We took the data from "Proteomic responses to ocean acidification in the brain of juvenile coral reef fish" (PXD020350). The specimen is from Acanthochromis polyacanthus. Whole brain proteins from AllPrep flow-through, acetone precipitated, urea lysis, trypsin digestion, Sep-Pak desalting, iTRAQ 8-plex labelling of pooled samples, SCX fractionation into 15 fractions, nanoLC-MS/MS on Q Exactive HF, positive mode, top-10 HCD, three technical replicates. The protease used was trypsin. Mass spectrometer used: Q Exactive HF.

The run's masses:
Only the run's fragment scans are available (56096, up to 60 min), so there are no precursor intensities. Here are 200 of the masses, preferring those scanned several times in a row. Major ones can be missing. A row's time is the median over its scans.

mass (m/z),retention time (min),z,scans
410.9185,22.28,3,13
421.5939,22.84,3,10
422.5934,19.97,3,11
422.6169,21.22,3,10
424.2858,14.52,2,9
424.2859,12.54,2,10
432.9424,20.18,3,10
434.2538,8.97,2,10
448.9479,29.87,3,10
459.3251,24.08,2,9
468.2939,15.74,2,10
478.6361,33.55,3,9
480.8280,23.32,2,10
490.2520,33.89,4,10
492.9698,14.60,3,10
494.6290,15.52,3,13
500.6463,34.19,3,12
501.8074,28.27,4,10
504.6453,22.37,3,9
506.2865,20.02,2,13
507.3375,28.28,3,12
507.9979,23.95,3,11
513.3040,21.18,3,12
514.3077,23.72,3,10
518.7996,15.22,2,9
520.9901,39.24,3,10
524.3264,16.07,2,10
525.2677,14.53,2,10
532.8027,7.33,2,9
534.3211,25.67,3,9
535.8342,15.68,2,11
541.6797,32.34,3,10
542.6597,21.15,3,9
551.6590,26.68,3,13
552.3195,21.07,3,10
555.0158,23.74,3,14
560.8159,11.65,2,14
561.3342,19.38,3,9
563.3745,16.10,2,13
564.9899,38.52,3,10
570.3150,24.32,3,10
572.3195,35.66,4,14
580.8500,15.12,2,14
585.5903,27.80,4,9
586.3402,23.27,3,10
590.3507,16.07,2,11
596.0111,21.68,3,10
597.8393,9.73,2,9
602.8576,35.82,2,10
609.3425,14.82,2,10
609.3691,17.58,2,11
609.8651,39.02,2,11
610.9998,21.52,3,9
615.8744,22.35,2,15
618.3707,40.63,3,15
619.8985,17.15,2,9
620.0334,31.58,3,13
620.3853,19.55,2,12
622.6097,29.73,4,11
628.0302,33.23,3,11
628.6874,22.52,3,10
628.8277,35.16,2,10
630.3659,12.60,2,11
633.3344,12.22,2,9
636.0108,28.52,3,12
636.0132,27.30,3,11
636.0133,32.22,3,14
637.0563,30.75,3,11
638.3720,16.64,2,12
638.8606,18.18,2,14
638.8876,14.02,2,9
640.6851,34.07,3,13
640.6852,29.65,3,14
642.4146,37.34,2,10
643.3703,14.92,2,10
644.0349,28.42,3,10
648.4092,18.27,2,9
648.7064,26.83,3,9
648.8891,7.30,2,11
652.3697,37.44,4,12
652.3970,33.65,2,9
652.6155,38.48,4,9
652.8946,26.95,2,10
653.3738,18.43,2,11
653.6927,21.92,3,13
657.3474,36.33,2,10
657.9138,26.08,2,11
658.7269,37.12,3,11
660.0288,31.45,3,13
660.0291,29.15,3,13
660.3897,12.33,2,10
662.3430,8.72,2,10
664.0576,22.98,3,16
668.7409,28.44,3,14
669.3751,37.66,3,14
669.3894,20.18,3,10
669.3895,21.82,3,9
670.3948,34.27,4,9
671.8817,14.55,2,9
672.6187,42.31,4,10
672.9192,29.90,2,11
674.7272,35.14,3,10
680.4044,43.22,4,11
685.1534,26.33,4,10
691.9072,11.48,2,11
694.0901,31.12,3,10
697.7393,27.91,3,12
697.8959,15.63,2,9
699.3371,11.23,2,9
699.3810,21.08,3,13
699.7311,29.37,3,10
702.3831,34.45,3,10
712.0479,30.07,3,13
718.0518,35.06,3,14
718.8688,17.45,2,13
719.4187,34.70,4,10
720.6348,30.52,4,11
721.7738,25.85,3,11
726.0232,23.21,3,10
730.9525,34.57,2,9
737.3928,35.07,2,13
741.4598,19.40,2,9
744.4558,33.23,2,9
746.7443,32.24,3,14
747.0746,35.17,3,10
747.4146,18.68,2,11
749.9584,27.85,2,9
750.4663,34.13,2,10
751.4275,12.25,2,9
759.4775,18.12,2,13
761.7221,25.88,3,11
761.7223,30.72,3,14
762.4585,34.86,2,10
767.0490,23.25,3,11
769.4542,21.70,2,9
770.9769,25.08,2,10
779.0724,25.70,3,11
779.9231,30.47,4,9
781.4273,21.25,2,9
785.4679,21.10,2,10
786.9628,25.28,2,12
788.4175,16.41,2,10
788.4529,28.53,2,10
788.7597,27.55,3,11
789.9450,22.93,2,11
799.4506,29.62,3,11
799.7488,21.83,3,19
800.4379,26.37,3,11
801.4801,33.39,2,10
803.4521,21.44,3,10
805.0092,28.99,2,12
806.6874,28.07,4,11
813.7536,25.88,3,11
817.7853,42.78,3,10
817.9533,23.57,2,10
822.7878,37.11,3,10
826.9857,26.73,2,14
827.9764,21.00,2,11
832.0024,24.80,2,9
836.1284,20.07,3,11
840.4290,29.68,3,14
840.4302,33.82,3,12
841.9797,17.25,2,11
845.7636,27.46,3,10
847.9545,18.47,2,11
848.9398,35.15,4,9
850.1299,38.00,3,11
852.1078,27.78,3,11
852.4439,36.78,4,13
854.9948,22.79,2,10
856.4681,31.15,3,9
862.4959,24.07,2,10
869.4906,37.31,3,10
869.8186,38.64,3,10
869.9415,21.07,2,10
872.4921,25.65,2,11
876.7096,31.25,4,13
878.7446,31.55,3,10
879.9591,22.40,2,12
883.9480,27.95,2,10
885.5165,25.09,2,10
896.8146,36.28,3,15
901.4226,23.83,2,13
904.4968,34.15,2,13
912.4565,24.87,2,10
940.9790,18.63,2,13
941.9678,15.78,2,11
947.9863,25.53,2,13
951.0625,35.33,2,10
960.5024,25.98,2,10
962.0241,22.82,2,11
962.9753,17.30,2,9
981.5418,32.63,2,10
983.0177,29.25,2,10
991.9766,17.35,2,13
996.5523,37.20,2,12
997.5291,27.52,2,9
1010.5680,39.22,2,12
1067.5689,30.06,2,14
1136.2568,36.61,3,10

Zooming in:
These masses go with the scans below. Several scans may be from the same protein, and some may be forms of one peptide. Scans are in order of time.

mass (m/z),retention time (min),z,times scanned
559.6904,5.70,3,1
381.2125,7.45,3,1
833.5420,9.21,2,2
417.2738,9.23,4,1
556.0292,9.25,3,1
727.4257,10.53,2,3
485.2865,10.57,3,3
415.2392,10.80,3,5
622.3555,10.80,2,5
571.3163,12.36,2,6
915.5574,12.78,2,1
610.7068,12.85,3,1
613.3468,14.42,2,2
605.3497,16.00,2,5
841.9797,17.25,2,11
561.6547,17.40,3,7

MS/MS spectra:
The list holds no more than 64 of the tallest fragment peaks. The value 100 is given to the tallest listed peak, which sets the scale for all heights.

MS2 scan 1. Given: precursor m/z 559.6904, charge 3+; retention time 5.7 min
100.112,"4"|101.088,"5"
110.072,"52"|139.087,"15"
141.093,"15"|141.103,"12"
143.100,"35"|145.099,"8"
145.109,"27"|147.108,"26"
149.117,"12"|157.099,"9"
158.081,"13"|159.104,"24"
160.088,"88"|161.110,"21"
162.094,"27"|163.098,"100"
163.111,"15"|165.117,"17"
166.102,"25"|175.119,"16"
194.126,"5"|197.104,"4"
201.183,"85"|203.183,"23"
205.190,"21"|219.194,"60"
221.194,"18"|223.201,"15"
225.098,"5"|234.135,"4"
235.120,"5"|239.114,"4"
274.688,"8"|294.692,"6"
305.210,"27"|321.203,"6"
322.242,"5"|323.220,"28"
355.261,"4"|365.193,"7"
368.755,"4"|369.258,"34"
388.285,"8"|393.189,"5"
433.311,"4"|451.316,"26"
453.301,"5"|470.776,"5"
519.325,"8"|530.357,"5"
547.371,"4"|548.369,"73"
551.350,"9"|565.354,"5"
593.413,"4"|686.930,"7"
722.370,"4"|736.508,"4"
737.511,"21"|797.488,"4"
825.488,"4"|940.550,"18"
Fragment annotation: y_1 +K(+304.21) (451.32), y_2 +P (548.37), y_2^2 (274.69), y_6 (940.55), y_6^2 (470.78), b_1 +(+304.21)-K(+304.21) (737.51), b_1^2 (369.26), b_3^2 +PA (453.30), b_5^2 +SH (565.35), y_2-18 (530.36), y_5-18 (825.49), PASH internal (393.19), imm. H (110.07), tag ion (305.21)
What it could be: {"(+304.21)-K(+304.21)PASHPK(+304.21)": 0.95}

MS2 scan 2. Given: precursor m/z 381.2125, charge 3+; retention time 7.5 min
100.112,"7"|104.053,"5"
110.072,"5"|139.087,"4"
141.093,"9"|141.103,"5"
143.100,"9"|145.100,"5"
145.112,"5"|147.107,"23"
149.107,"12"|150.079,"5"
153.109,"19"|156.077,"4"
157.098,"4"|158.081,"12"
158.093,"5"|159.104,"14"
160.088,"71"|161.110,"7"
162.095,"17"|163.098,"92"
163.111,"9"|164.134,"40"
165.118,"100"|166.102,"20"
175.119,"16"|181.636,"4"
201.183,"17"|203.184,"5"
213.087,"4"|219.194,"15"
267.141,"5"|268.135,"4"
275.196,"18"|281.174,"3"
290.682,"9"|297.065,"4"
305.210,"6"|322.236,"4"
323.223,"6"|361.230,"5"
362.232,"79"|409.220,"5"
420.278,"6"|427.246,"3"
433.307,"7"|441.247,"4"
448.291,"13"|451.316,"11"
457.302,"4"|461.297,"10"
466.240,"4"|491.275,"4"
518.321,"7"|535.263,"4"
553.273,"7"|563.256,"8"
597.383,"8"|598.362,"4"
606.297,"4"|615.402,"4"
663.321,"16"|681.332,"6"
Fragment annotation: y_1 +R (175.12), y_3 +SF (409.22), y_4 +G (466.24), y_5 +S (553.27), y_7 +GA (681.33), b_1 +(+304.21)-G (362.23), b_2 +V (461.30), b_3 +G (518.32), y_1-17 (158.09), y_5-18 (535.26), y_5-18^2 (268.14), y_6-18 (606.30), y_7-18 (663.32), a_2 (433.31), tag ion (305.21)
What it could be: {"(+304.21)-GVGASGSFR": 0.99}

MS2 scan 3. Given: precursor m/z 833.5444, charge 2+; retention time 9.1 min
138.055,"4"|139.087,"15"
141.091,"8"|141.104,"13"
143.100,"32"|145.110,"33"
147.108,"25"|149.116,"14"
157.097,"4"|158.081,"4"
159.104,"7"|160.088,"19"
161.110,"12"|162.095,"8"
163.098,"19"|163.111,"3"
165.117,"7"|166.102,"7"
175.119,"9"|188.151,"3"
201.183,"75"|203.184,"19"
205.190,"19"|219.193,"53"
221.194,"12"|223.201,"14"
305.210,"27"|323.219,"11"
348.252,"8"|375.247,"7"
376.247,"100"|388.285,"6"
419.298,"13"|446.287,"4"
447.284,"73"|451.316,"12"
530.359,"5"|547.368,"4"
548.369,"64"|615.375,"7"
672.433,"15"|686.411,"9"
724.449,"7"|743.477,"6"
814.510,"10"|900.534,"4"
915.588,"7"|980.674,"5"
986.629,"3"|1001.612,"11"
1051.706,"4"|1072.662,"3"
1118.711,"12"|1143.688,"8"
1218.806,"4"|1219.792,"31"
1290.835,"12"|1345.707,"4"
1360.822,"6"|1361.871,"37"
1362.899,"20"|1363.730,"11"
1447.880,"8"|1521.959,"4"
Fragment annotation: y_1 +K(+304.21) (451.32), y_2 +P (548.37), y_3 +K(+304.21) (980.67), y_4 +A (1051.71), y_6 +PA (1219.79), y_7 +A (1290.84), b_1 +(+304.21)-A (376.25), b_2 +A (447.28), b_4 +PA (615.38), b_5 +A (686.41), b_6 +K(+304.21) (1118.71), y_2-18 (530.36), a_1 (348.25), PAAK(+304.21) internal (672.43), tag ion (305.21)
What it could be: {"(+304.21)-AAPAAK(+304.21)PK(+304.21)": 0.99}

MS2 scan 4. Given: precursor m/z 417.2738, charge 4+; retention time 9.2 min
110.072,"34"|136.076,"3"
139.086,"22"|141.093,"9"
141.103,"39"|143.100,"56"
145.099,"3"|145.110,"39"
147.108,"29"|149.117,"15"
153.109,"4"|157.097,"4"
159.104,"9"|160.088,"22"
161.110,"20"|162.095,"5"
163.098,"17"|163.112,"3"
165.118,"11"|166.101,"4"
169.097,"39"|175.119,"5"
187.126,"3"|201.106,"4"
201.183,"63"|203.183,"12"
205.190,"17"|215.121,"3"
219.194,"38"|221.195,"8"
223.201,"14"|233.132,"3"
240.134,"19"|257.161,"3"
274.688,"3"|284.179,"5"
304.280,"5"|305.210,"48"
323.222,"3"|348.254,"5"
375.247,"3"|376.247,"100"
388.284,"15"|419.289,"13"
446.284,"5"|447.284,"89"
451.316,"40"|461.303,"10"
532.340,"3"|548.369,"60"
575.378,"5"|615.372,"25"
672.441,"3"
Same neutral mass as scan 3, at another charge and at about the same time. Recurring here: that scan's b_1, b_2, b_4, y_1 and y_2.
Fragment annotation: y_1 +K(+304.21) (451.32), y_2 +P (548.37), y_2^2 (274.69), b_1 +(+304.21)-A (376.25), b_2 +A (447.28), b_4 +PA (615.37), a_1 (348.25), a_2 (419.29), APA internal (240.13), AAK(+304.21) internal (575.38), tag ion (305.21)
What it could be: {"(+304.21)-AAPAAK(+304.21)PK(+304.21)": 0.99}

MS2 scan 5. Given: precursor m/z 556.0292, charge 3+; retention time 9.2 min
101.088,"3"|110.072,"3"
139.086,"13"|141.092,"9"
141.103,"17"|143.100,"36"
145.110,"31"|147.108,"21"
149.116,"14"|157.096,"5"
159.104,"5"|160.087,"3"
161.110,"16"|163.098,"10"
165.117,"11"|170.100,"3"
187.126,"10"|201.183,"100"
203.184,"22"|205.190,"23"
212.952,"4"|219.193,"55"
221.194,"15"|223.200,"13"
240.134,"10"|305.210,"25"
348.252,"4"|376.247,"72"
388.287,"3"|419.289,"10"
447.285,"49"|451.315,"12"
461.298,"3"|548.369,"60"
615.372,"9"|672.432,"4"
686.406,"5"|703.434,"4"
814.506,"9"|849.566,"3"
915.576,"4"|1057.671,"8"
The same neutral mass as scan 4, in a different charge state and at about the same time. The peaks in common include that scan's b_1, b_2, b_4, y_1 and y_2.
Fragment annotation: y_1 +K(+304.21) (451.32), y_2 +P (548.37), b_1 +(+304.21)-A (376.25), b_2 +A (447.29), b_4 +PA (615.37), b_5 +A (686.41), a_1 (348.25), a_2 (419.29), APA internal (240.13), PAAK(+304.21) internal (672.43), tag ion (305.21)
What it could be: {"(+304.21)-AAPAAK(+304.21)PK(+304.21)": 0.99}

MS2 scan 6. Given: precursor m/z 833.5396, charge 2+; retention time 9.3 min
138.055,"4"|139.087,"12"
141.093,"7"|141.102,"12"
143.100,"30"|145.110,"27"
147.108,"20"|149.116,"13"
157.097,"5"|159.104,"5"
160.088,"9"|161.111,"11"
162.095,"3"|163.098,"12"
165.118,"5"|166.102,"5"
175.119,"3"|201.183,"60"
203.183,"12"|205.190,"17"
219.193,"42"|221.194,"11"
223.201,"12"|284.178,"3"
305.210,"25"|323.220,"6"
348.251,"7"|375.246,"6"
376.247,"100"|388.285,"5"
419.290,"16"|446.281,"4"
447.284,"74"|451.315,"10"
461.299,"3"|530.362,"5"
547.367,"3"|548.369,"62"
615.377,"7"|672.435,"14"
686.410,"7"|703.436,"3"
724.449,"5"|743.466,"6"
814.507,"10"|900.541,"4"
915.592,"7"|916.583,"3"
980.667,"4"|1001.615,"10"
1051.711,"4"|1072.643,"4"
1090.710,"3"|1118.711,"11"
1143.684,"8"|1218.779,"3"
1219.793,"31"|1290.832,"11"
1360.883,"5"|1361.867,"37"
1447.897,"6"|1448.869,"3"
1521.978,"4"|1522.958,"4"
Same neutral mass as scan 5, at another charge and at about the same time. Shared peaks include scan 5's b_1, b_2, b_4, b_5, y_1 and y_2.
Fragment annotation: y_1 +K(+304.21) (451.32), y_2 +P (548.37), y_3 +K(+304.21) (980.67), y_4 +A (1051.71), y_6 +PA (1219.79), y_7 +A (1290.83), b_1 +(+304.21)-A (376.25), b_2 +A (447.28), b_4 +PA (615.38), b_5 +A (686.41), b_6 +K(+304.21) (1118.71), y_2-18 (530.36), a_1 (348.25), a_2 (419.29), a_6 (1090.71), PAAK(+304.21) internal (672.44), tag ion (305.21)
What it could be: {"(+304.21)-AAPAAK(+304.21)PK(+304.21)": 0.99}

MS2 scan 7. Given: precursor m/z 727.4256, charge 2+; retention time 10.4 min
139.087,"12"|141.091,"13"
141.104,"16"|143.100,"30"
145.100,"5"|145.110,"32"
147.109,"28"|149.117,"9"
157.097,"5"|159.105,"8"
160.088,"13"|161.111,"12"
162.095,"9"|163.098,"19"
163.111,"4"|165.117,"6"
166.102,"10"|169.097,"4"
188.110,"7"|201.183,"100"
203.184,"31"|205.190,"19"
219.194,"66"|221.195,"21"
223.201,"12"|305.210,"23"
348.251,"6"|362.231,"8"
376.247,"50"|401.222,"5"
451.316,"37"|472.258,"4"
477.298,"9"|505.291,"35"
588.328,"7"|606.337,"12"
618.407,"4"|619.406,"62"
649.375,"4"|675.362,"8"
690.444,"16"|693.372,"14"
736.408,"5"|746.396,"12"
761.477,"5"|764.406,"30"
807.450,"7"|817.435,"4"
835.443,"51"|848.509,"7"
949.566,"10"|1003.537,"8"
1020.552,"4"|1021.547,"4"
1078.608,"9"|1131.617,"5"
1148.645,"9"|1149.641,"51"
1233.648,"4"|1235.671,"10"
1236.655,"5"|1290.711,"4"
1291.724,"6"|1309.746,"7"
Fragment annotation: y_1 +K(+304.21) (451.32), y_3 +PA (619.41), y_4 +A (690.44), y_5 +A (761.48), y_6 +S (848.51), y_7 +T (949.57), y_8 +E (1078.61), b_1 +(+304.21)-A (376.25), b_2 +E (505.29), b_3 +T (606.34), b_4 +S (693.37), b_5 +A (764.41), b_6 +A (835.44), b_8 +PA (1003.54), b_3-18 (588.33), b_4-18 (675.36), b_5-18 (746.40), b_6-18 (817.44), a_1 (348.25), a_2 (477.30), a_5 (736.41), a_6 (807.45), tag ion (305.21)
What it could be: {"(+304.21)-AETSAAPAK(+304.21)": 0.99}

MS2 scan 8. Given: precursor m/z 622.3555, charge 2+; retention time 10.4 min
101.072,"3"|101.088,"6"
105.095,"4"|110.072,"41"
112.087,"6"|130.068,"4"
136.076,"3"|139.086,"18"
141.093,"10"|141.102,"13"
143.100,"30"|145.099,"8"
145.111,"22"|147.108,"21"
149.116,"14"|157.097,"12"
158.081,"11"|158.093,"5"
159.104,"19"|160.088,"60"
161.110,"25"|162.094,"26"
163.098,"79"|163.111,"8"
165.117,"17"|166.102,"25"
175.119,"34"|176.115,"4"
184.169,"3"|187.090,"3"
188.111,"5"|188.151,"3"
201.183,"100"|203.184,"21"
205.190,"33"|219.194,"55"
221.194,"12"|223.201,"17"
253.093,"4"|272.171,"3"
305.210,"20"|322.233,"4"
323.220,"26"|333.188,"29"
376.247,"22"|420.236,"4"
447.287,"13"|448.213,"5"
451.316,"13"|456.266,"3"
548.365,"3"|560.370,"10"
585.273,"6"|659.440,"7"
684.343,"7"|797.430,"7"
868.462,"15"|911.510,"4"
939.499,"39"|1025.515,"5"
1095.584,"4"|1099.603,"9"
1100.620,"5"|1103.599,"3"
Fragment annotation: y_1 +R (175.12), y_3 +AS (333.19), y_4 +D (448.21), y_5 +H (585.27), y_6 +V (684.34), y_7 +I (797.43), y_8 +A (868.46), b_1 +(+304.21)-A (376.25), b_2 +A (447.29), b_3 +I (560.37), b_4 +V (659.44), b_6^2 +HD (456.27), y_1-17 (158.09), imm. H (110.07), imm. R-17 (112.09), tag ion (305.21)
What it could be: {"(+304.21)-AAIVHDASR": 0.99}

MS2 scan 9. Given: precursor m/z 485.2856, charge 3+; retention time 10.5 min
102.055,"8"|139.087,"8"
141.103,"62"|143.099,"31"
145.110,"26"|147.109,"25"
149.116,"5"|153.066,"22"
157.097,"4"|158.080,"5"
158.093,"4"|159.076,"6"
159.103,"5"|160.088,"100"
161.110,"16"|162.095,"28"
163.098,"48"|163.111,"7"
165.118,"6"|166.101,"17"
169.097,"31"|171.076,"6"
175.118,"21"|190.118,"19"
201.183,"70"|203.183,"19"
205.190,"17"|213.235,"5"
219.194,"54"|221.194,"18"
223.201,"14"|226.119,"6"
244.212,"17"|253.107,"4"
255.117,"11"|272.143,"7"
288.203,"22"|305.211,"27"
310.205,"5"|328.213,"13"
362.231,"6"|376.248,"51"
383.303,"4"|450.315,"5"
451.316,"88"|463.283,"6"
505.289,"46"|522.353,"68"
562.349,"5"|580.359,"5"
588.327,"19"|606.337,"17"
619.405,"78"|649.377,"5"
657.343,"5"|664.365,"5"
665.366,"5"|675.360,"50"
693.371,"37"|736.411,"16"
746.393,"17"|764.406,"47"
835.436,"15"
The same neutral mass as scan 7, at another charge and at about the same time. Recurring here: that scan's b_1, b_2, b_3, b_4, b_5, b_6, y_1 and y_3.
Fragment annotation: y_1 +K(+304.21) (451.32), y_2 +A (522.35), y_3 +P (619.41), y_3^2 (310.21), b_1 +(+304.21)-A (376.25), b_2 +E (505.29), b_3 +T (606.34), b_4 +S (693.37), b_5 +A (764.41), b_6 +A (835.44), b_3-18 (588.33), b_4-18 (675.36), b_5-18 (746.39), a_5 (736.41), imm. E (102.06), tag ion (305.21)
What it could be: {"(+304.21)-AETSAAPAK(+304.21)": 0.99}

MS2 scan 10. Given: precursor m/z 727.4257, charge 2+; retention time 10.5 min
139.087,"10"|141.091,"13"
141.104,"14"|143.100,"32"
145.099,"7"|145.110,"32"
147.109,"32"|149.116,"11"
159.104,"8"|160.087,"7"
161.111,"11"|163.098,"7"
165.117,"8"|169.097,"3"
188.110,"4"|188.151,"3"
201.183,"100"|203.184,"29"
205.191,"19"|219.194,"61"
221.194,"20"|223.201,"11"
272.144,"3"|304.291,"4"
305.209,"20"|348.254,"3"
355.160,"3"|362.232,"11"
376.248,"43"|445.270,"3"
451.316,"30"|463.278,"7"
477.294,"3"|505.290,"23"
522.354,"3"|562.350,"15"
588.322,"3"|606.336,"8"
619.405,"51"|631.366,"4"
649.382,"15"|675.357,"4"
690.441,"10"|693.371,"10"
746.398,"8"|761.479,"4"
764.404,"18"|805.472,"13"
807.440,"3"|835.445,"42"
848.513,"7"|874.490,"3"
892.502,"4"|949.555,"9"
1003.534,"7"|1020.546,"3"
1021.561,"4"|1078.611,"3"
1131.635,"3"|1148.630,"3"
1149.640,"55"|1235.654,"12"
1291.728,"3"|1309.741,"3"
Same precursor as scan 7 and at about the same time. Shared peaks include that scan's b_8, y_1, y_3, y_4, y_5, y_6, y_7 and y_8.
Fragment annotation: y_1 +K(+304.21) (451.32), y_2 +A (522.35), y_3 +P (619.41), y_4 +A (690.44), y_5 +A (761.48), y_6 +S (848.51), y_7 +T (949.56), y_8 +E (1078.61), b_1 +(+304.21)-A (376.25), b_2 +E (505.29), b_3 +T (606.34), b_4 +S (693.37), b_5 +A (764.40), b_6 +A (835.45), b_8 +PA (1003.53), b_3-18 (588.32), b_4-18 (675.36), b_5-18 (746.40), a_1 (348.25), a_2 (477.29), tag ion (305.21)
What it could be: {"(+304.21)-AETSAAPAK(+304.21)": 0.99}

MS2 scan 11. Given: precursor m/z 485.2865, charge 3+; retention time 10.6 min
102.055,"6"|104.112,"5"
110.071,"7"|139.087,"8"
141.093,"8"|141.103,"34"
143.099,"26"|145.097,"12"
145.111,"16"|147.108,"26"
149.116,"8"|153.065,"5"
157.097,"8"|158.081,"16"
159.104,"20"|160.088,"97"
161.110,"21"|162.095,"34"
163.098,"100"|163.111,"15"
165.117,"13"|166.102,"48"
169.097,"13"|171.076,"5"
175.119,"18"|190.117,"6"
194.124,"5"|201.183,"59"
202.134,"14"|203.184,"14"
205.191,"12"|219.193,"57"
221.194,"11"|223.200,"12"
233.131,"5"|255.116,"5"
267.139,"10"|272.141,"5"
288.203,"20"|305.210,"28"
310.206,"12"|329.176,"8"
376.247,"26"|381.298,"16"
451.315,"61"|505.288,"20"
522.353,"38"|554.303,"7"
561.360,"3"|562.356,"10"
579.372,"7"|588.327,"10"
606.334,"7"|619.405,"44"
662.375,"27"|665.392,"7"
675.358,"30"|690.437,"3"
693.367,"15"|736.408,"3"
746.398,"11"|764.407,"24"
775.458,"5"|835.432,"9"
The same neutral mass as scan 10, in a different charge state and at about the same time. Shared peaks include scan 10's b_3, b_4, b_5, b_6, y_1, y_2, y_3 and y_4.
Fragment annotation: y_1 +K(+304.21) (451.32), y_2 +A (522.35), y_3 +P (619.41), y_3^2 (310.21), y_4 +A (690.44), b_1 +(+304.21)-A (376.25), b_2 +E (505.29), b_3 +T (606.33), b_4 +S (693.37), b_5 +A (764.41), b_6 +A (835.43), b_3-18 (588.33), b_4-18 (675.36), b_5-18 (746.40), a_5 (736.41), imm. E (102.06), tag ion (305.21)
What it could be: {"(+304.21)-AETSAAPAK(+304.21)": 0.99}

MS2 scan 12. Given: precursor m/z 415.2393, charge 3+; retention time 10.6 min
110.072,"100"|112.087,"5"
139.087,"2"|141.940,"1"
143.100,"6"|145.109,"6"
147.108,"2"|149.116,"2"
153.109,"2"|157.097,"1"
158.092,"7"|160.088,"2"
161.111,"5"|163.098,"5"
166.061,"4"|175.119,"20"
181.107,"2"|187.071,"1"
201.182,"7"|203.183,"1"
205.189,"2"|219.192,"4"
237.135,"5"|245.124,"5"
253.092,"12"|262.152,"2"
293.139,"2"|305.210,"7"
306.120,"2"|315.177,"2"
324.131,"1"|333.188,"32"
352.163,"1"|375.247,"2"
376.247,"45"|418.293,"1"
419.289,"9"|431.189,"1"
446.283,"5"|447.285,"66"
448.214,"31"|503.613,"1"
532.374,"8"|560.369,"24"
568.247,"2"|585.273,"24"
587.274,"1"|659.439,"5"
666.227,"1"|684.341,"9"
The same neutral mass as scan 8, at another charge and at about the same time. The peaks in common include that scan's b_2, b_3, b_4, y_1, y_3, y_4, y_5 and y_6.
Fragment annotation: y_1 +R (175.12), y_2 +S (262.15), y_3 +A (333.19), y_4 +D (448.21), y_5 +H (585.27), y_5^2 (293.14), y_6 +V (684.34), b_1 +(+304.21)-A (376.25), b_2 +A (447.29), b_3 +I (560.37), b_4 +V (659.44), y_1-17 (158.09), y_2-17 (245.12), y_3-18 (315.18), y_4-17 (431.19), y_5-17 (568.25), a_2 (419.29), a_3 (532.37), DA internal (187.07), VH internal (237.14), HD internal (253.09), HDA internal (324.13), VHD internal (352.16), imm. H (110.07), imm. R-17 (112.09), tag ion (305.21)
What it could be: {"(+304.21)-AAIVHDASR": 0.99}

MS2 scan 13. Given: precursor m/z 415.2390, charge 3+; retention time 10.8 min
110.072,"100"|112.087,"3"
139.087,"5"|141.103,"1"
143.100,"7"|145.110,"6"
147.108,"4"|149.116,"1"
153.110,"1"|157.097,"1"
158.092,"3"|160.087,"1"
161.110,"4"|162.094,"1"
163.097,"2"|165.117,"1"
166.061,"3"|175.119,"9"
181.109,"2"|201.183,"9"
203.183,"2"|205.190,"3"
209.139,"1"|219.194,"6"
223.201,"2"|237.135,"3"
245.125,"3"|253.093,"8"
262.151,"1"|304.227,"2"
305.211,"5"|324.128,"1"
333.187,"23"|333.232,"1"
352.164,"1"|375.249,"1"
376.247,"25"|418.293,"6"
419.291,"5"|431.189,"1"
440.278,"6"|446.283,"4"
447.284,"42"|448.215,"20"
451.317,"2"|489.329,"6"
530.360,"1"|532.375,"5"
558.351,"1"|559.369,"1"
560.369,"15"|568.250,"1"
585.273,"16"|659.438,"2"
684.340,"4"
Same precursor as scan 12 and at about the same time. Recurring here: that scan's b_3, b_4, y_1, y_2, y_3, y_4, y_5 and y_6.
Fragment annotation: y_1 +R (175.12), y_2 +S (262.15), y_3 +A (333.19), y_4 +D (448.22), y_5 +H (585.27), y_6 +V (684.34), b_1 +(+304.21)-A (376.25), b_2 +A (447.28), b_3 +I (560.37), b_4 +V (659.44), y_1-17 (158.09), y_2-17 (245.13), y_4-17 (431.19), y_5-17 (568.25), a_2 (419.29), a_3 (532.38), VH-28 internal (209.14), VH internal (237.14), HD internal (253.09), HDA internal (324.13), VHD internal (352.16), imm. H (110.07), imm. R-17 (112.09), tag ion (305.21)
What it could be: {"(+304.21)-AAIVHDASR": 0.99}

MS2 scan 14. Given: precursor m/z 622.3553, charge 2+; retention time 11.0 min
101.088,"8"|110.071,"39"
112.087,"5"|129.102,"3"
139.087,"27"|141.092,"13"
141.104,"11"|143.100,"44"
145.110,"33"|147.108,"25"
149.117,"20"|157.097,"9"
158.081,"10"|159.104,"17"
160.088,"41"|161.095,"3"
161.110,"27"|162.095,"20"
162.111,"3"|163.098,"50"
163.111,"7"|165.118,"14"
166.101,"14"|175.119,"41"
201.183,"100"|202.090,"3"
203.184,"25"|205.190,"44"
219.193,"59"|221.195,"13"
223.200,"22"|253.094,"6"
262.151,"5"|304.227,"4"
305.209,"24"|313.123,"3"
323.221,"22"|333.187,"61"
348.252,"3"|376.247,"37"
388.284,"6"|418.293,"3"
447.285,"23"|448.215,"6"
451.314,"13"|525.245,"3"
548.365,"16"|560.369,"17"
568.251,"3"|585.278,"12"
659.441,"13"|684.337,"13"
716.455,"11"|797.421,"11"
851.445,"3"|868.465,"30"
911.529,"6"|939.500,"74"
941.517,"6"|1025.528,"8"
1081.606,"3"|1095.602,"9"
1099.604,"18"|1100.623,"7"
Same neutral mass as scan 12, at another charge and at about the same time. Recurring here: scan 12's b_3, b_4, y_1, y_2, y_3, y_4, y_5 and y_6.
Fragment annotation: y_1 +R (175.12), y_2 +S (262.15), y_3 +A (333.19), y_4 +D (448.22), y_5 +H (585.28), y_6 +V (684.34), y_7 +I (797.42), y_8 +A (868.47), b_1 +(+304.21)-A (376.25), b_2 +A (447.29), b_3 +I (560.37), b_4 +V (659.44), b_6 +HD (911.53), y_5-17 (568.25), y_8-17 (851.45), a_1 (348.25), imm. H (110.07), imm. R-17 (112.09)
What it could be: {"(+304.21)-AAIVHDASR": 0.99}

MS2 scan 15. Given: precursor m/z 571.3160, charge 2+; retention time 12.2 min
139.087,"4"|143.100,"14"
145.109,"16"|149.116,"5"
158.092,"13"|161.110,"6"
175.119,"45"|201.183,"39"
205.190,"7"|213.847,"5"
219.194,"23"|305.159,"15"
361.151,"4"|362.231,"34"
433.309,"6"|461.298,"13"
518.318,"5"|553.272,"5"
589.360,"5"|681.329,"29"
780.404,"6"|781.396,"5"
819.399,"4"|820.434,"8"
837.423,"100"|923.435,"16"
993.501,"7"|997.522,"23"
Same neutral mass as scan 2, in a different charge state, but 5 min later. The peaks in common include that scan's b_1, b_2, b_3, y_1, y_5 and y_7.
Fragment annotation: y_1 +R (175.12), y_5 (553.27), y_7 +GA (681.33), y_8 +V (780.40), b_1 +(+304.21)-G (362.23), b_2 +V (461.30), b_3 +G (518.32), b_4 +A (589.36), b_7 +SGS (820.43), y_1-17 (158.09), y_2-17 (305.16), a_2 (433.31)
What it could be: {"(+304.21)-GVGASGSFR": 0.99}

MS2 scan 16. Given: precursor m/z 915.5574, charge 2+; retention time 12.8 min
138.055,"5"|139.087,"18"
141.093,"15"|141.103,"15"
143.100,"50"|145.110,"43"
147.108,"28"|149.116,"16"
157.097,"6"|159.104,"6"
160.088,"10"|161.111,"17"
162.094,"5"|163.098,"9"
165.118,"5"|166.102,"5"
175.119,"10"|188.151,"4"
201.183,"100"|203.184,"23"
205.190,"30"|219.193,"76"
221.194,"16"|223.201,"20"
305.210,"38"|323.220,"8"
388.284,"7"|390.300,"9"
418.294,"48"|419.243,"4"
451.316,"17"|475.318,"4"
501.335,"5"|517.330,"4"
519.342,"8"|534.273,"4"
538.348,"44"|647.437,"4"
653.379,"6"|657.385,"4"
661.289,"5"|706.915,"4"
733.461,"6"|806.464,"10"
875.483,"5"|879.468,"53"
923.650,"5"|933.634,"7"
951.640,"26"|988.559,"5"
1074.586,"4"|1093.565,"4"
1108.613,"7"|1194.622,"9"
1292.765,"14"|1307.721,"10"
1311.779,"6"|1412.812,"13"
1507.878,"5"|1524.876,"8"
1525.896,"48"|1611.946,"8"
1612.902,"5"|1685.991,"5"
Fragment annotation: y_1 +K(+304.21) (451.32), y_2 +S (538.35), y_3 +D (653.38), y_5 +PE (879.47), y_6 +K(+304.21) (1311.78), y_7 +T (1412.81), y_7^2 (706.92), b_1 +(+304.21)-I (418.29), b_2 +T (519.34), b_3 +K(+304.21) (951.64), b_6 +PED (1292.77), b_2-18 (501.34), b_3-18 (933.63), a_1 (390.30), a_3 (923.65), tag ion (305.21)
What it could be: {"(+304.21)-ITK(+304.21)PEDSK(+304.21)": 0.99}

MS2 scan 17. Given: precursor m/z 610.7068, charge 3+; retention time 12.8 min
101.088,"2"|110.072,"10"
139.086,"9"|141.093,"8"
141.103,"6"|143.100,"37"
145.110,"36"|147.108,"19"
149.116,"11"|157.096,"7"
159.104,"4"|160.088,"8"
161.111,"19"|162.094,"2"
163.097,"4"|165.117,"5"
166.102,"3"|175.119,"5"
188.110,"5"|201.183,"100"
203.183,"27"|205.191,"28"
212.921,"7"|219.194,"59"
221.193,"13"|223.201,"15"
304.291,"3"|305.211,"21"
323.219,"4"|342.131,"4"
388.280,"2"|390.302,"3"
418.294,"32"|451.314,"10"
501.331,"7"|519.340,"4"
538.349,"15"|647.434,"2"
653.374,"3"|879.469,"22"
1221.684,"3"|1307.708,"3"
Same neutral mass as scan 16, in a different charge state and at about the same time. Recurring here: scan 16's b_1, b_2, y_1, y_2, y_3 and y_5.
Fragment annotation: y_1 +K(+304.21) (451.31), y_2 +S (538.35), y_3 +D (653.37), y_5 +PE (879.47), b_1 +(+304.21)-I (418.29), b_2 +T (519.34), b_2-18 (501.33), a_1 (390.30), tag ion (305.21)
What it could be: {"(+304.21)-ITK(+304.21)PEDSK(+304.21)": 0.99}

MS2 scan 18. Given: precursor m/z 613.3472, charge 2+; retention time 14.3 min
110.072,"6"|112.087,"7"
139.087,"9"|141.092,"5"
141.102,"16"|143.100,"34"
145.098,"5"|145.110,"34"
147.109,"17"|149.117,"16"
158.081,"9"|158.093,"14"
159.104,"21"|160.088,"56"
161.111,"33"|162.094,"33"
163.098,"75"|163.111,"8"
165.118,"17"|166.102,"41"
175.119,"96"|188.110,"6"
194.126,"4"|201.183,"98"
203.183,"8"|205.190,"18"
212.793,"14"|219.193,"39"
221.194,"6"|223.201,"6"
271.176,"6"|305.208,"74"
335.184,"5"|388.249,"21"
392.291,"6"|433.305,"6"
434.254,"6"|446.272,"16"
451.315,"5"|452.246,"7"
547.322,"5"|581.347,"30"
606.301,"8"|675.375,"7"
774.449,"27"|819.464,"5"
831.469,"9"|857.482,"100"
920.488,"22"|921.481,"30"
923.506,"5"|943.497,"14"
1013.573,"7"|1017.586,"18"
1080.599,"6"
Fragment annotation: y_1 +R (175.12), y_4 +GTL (446.27), y_5 +T (547.32), y_6 +Q (675.38), y_7 +V (774.45), b_1 +(+304.21)-M(+15.99) (452.25), y_1-17 (158.09), y_2-17 (271.18), b_6-18 (920.49), b_6-17 (921.48), parent-64^2 (581.35), imm. R-17 (112.09)
What it could be: {"(+304.21)-M(+15.99)VQTGTLR": 0.99}

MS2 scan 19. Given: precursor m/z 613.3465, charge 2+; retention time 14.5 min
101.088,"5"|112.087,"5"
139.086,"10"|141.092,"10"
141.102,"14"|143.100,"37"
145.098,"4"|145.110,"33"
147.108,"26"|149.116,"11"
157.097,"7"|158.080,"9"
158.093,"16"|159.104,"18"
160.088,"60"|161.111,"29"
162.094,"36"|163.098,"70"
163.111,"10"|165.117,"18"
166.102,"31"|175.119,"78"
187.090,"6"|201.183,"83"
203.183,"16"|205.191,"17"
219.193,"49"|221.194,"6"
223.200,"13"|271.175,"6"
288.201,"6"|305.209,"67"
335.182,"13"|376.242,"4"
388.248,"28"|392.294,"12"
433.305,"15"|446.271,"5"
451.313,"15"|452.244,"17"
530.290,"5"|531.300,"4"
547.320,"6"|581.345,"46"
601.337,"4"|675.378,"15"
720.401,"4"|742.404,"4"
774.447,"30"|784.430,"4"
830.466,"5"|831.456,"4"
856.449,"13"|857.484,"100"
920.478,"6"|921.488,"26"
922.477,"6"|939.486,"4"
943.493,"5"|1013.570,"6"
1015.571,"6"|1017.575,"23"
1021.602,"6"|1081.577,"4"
The same precursor as scan 18 and at about the same time. Shared peaks include scan 18's b_1, y_1, y_4, y_5, y_6 and y_7.
Fragment annotation: y_1 +R (175.12), y_2 +L (288.20), y_4 +GT (446.27), y_5 +T (547.32), y_6 +Q (675.38), y_7 +V (774.45), b_1 +(+304.21)-M(+15.99) (452.24), y_1-17 (158.09), y_2-17 (271.18), y_5-17 (530.29), b_6-18 (920.48), parent-64^2 (581.35), imm. R-17 (112.09)
What it could be: {"(+304.21)-M(+15.99)VQTGTLR": 0.99}

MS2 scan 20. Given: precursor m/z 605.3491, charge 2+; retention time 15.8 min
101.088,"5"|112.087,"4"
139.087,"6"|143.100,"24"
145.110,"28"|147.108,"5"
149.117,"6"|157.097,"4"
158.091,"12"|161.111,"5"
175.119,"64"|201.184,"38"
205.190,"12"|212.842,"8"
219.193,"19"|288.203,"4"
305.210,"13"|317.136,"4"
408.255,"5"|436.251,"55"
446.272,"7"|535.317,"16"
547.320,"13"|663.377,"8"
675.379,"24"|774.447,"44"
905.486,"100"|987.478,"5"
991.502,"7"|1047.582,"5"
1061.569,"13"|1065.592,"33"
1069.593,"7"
Compared with scan 19, the neutral mass is about 15.99 Da lighter. Shared peaks include scan 19's y_1, y_2, y_4, y_5, y_6 and y_7. Shifted by that mass: that scan's b_1 to 436.25.
Fragment annotation: y_1 +R (175.12), y_2 +L (288.20), y_4 +GT (446.27), y_5 +T (547.32), y_6 +Q (675.38), y_7 +V (774.45), b_1 +(+304.21)-M (436.25), b_2 +V (535.32), b_3 +Q (663.38), y_1-17 (158.09), a_1 (408.26), imm. R-17 (112.09), tag ion (305.21)
What it could be: {"(+304.21)-MVQTGTLR": 0.99}

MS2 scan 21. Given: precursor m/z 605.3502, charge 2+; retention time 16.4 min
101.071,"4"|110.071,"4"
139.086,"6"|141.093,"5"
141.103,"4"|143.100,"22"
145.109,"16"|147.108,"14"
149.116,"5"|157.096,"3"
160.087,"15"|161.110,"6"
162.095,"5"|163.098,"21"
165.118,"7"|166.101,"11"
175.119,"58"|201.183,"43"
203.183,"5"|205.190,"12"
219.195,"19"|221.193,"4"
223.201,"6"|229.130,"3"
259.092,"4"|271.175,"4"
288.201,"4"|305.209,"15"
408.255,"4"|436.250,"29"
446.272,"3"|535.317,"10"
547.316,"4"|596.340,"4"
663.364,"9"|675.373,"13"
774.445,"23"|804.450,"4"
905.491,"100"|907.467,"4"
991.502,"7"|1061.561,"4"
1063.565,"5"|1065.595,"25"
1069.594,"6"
The same precursor as scan 20. The peaks in common include scan 20's b_1, b_2, y_1, y_2, y_4, y_5, y_6 and y_7.
Fragment annotation: y_1 +R (175.12), y_2 +L (288.20), y_4 +GT (446.27), y_5 +T (547.32), y_6 +Q (675.37), y_7 +V (774.45), b_1 +(+304.21)-M (436.25), b_2 +V (535.32), y_2-17 (271.18), a_1 (408.26), parent-18^2 (596.34), imm. Q (101.07), tag ion (305.21)
What it could be: {"(+304.21)-MVQTGTLR": 0.99}

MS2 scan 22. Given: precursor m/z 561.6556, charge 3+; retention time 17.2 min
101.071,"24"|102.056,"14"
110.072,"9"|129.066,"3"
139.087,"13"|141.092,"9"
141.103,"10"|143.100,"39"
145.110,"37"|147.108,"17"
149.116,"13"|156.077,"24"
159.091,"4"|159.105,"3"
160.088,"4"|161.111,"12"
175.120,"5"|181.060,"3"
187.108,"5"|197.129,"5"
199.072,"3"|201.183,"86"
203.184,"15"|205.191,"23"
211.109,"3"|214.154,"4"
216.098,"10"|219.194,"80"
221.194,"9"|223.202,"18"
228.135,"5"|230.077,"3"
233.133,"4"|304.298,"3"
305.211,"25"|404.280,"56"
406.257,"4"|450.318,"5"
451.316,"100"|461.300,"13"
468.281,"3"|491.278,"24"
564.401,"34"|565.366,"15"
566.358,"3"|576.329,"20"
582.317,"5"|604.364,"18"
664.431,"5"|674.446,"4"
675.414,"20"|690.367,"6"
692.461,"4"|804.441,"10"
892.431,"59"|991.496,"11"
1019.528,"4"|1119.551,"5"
Fragment annotation: y_1 +K(+304.21) (451.32), y_2 +I (564.40), y_3 +Q (692.46), b_1 +(+304.21)-V (404.28), b_2 +G (461.30), b_3 +D (576.33), b_4 +N (690.37), b_6 +SD (892.43), b_7 +V (991.50), b_8 +Q (1119.55), y_3-18 (674.45), imm. Q (101.07), tag ion (305.21)
What it could be: {"(+304.21)-VGDNSDVQIK(+304.21)": 0.99}

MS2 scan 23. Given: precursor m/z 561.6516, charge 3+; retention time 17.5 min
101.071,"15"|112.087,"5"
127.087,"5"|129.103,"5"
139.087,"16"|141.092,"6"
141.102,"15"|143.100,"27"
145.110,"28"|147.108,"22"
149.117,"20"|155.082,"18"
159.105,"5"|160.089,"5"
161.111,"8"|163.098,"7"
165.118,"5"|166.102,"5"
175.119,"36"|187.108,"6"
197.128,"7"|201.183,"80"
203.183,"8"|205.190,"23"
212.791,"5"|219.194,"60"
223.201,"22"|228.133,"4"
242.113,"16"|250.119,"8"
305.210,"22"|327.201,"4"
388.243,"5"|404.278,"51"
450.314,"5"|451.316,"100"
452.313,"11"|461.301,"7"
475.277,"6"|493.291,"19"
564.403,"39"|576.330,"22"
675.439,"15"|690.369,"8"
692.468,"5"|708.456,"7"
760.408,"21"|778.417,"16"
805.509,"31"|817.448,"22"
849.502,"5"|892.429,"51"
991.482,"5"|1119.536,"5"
Same precursor as scan 22 and at about the same time. Shared peaks include scan 22's b_2, b_3, b_4, b_6, b_7, y_1, y_2 and y_3.
Fragment annotation: y_1 +K(+304.21) (451.32), y_2 +I (564.40), y_3 +Q (692.47), b_1 +(+304.21)-V (404.28), b_2 +G (461.30), b_3 +D (576.33), b_4 +N (690.37), b_6 +SD (892.43), b_7 +V (991.48), y_3-17 (675.44), imm. Q (101.07), tag ion (305.21)
What it could be: {"(+304.21)-VGDNSDVQIK(+304.21)": 0.90}

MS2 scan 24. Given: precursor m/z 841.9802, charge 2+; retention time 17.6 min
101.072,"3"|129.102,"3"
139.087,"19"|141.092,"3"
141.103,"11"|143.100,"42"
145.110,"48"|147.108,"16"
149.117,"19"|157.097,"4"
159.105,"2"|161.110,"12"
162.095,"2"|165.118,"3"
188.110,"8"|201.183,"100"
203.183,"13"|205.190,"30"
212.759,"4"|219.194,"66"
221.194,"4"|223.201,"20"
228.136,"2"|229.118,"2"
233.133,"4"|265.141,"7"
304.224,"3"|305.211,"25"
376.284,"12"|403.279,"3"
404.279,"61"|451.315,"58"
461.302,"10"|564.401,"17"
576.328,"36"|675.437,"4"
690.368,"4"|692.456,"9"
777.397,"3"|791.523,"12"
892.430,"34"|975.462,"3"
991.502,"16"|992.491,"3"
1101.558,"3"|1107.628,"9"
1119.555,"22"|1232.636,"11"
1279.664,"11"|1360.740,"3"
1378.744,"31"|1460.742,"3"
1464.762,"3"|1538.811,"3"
The same neutral mass as scan 22, in a different charge state and at about the same time. Recurring here: scan 22's b_3, b_4, b_6, b_7, b_8, y_1, y_2 and y_3.
Fragment annotation: y_1 +K(+304.21) (451.32), y_2 +I (564.40), y_3 +Q (692.46), y_4 +V (791.52), y_7 +NSD (1107.63), y_9 +GD (1279.66), b_1 +(+304.21)-V (404.28), b_2 +G (461.30), b_3 +D (576.33), b_4 +N (690.37), b_5 +S (777.40), b_6 +D (892.43), b_7 +V (991.50), b_8 +Q (1119.56), b_9 +I (1232.64), y_3-17 (675.44), b_8-18 (1101.56), a_1 (376.28), imm. Q (101.07), tag ion (305.21)
What it could be: {"(+304.21)-VGDNSDVQIK(+304.21)": 0.99}

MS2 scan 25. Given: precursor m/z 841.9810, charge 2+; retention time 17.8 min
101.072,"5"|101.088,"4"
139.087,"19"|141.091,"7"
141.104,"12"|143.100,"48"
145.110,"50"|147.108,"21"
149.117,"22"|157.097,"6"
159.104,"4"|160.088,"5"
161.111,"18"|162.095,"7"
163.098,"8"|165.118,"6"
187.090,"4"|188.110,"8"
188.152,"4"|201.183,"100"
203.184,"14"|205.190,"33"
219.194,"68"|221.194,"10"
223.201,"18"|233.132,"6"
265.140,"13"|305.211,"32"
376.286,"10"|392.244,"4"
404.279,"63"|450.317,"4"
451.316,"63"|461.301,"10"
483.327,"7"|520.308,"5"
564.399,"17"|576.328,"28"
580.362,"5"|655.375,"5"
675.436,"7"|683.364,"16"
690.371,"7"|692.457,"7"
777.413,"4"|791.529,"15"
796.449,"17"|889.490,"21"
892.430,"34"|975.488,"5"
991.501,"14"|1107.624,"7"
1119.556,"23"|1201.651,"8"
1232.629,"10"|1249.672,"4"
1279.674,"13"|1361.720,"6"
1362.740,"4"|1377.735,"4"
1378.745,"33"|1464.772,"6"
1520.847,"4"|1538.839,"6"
The same precursor as scan 24 and at about the same time. Shared peaks include scan 24's b_8, b_9, y_1, y_2, y_3, y_4, y_7 and y_9.
Fragment annotation: y_1 +K(+304.21) (451.32), y_2 +I (564.40), y_3 +Q (692.46), y_4 +V (791.53), y_7 +NSD (1107.62), y_9 +GD (1279.67), b_1 +(+304.21)-V (404.28), b_2 +G (461.30), b_3 +D (576.33), b_4 +N (690.37), b_6 +SD (892.43), b_7 +V (991.50), b_8 +Q (1119.56), b_9 +I (1232.63), y_3-17 (675.44), a_1 (376.29), imm. Q (101.07), tag ion (305.21)
What it could be: {"(+304.21)-VGDNSDVQIK(+304.21)": 0.99}

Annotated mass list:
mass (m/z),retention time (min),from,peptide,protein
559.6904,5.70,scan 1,(+304.21)-K(+304.21)PASHPK(+304.21),H1.0 linker histone (A0A3Q1GJE4)
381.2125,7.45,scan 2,(+304.21)-GVGASGSFR,H1.0 linker histone (A0A3Q1GJE4)
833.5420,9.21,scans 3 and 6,(+304.21)-AAPAAK(+304.21)PK(+304.21),H1.0 linker histone (A0A3Q1GJE4)
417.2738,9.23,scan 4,(+304.21)-AAPAAK(+304.21)PK(+304.21),H1.0 linker histone (A0A3Q1GJE4)
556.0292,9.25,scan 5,(+304.21)-AAPAAK(+304.21)PK(+304.21),H1.0 linker histone (A0A3Q1GJE4)
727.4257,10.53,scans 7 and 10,(+304.21)-AETSAAPAK(+304.21),H1.0 linker histone (A0A3Q1GJE4)
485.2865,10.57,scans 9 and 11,(+304.21)-AETSAAPAK(+304.21),H1.0 linker histone (A0A3Q1GJE4)
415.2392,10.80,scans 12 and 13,(+304.21)-AAIVHDASR,H1.0 linker histone (A0A3Q1GJE4)
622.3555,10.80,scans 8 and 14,(+304.21)-AAIVHDASR,H1.0 linker histone (A0A3Q1GJE4)
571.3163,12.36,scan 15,(+304.21)-GVGASGSFR,H1.0 linker histone (A0A3Q1GJE4)
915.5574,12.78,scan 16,(+304.21)-ITK(+304.21)PEDSK(+304.21),H1.0 linker histone (A0A3Q1GJE4)
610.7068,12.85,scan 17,(+304.21)-ITK(+304.21)PEDSK(+304.21),H1.0 linker histone (A0A3Q1GJE4)
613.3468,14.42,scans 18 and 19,(+304.21)-M(+15.99)VQTGTLR,H1.0 linker histone (A0A3Q1GJE4)
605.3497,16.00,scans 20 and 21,(+304.21)-MVQTGTLR,H1.0 linker histone (A0A3Q1GJE4)
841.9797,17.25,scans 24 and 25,(+304.21)-VGDNSDVQIK(+304.21),H1.0 linker histone (A0A3Q1GJE4)
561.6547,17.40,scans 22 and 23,(+304.21)-VGDNSDVQIK(+304.21),H1.0 linker histone (A0A3Q1GJE4)

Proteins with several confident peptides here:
- Scans 1, 2, 3, 4, 5, 6, 7, 8, 9, 10, 11, 12, 13, 14, 15, 16, 17, 18, 19, 20, 21, 22, 23, 24 and 25: 8 peptides of H1.0 linker histone (A0A3Q1GJE4). These scans cover residues 2-10, 19-25, 32-40, 58-67, 73-80, 84-100 and 105-112 of its 194 residues.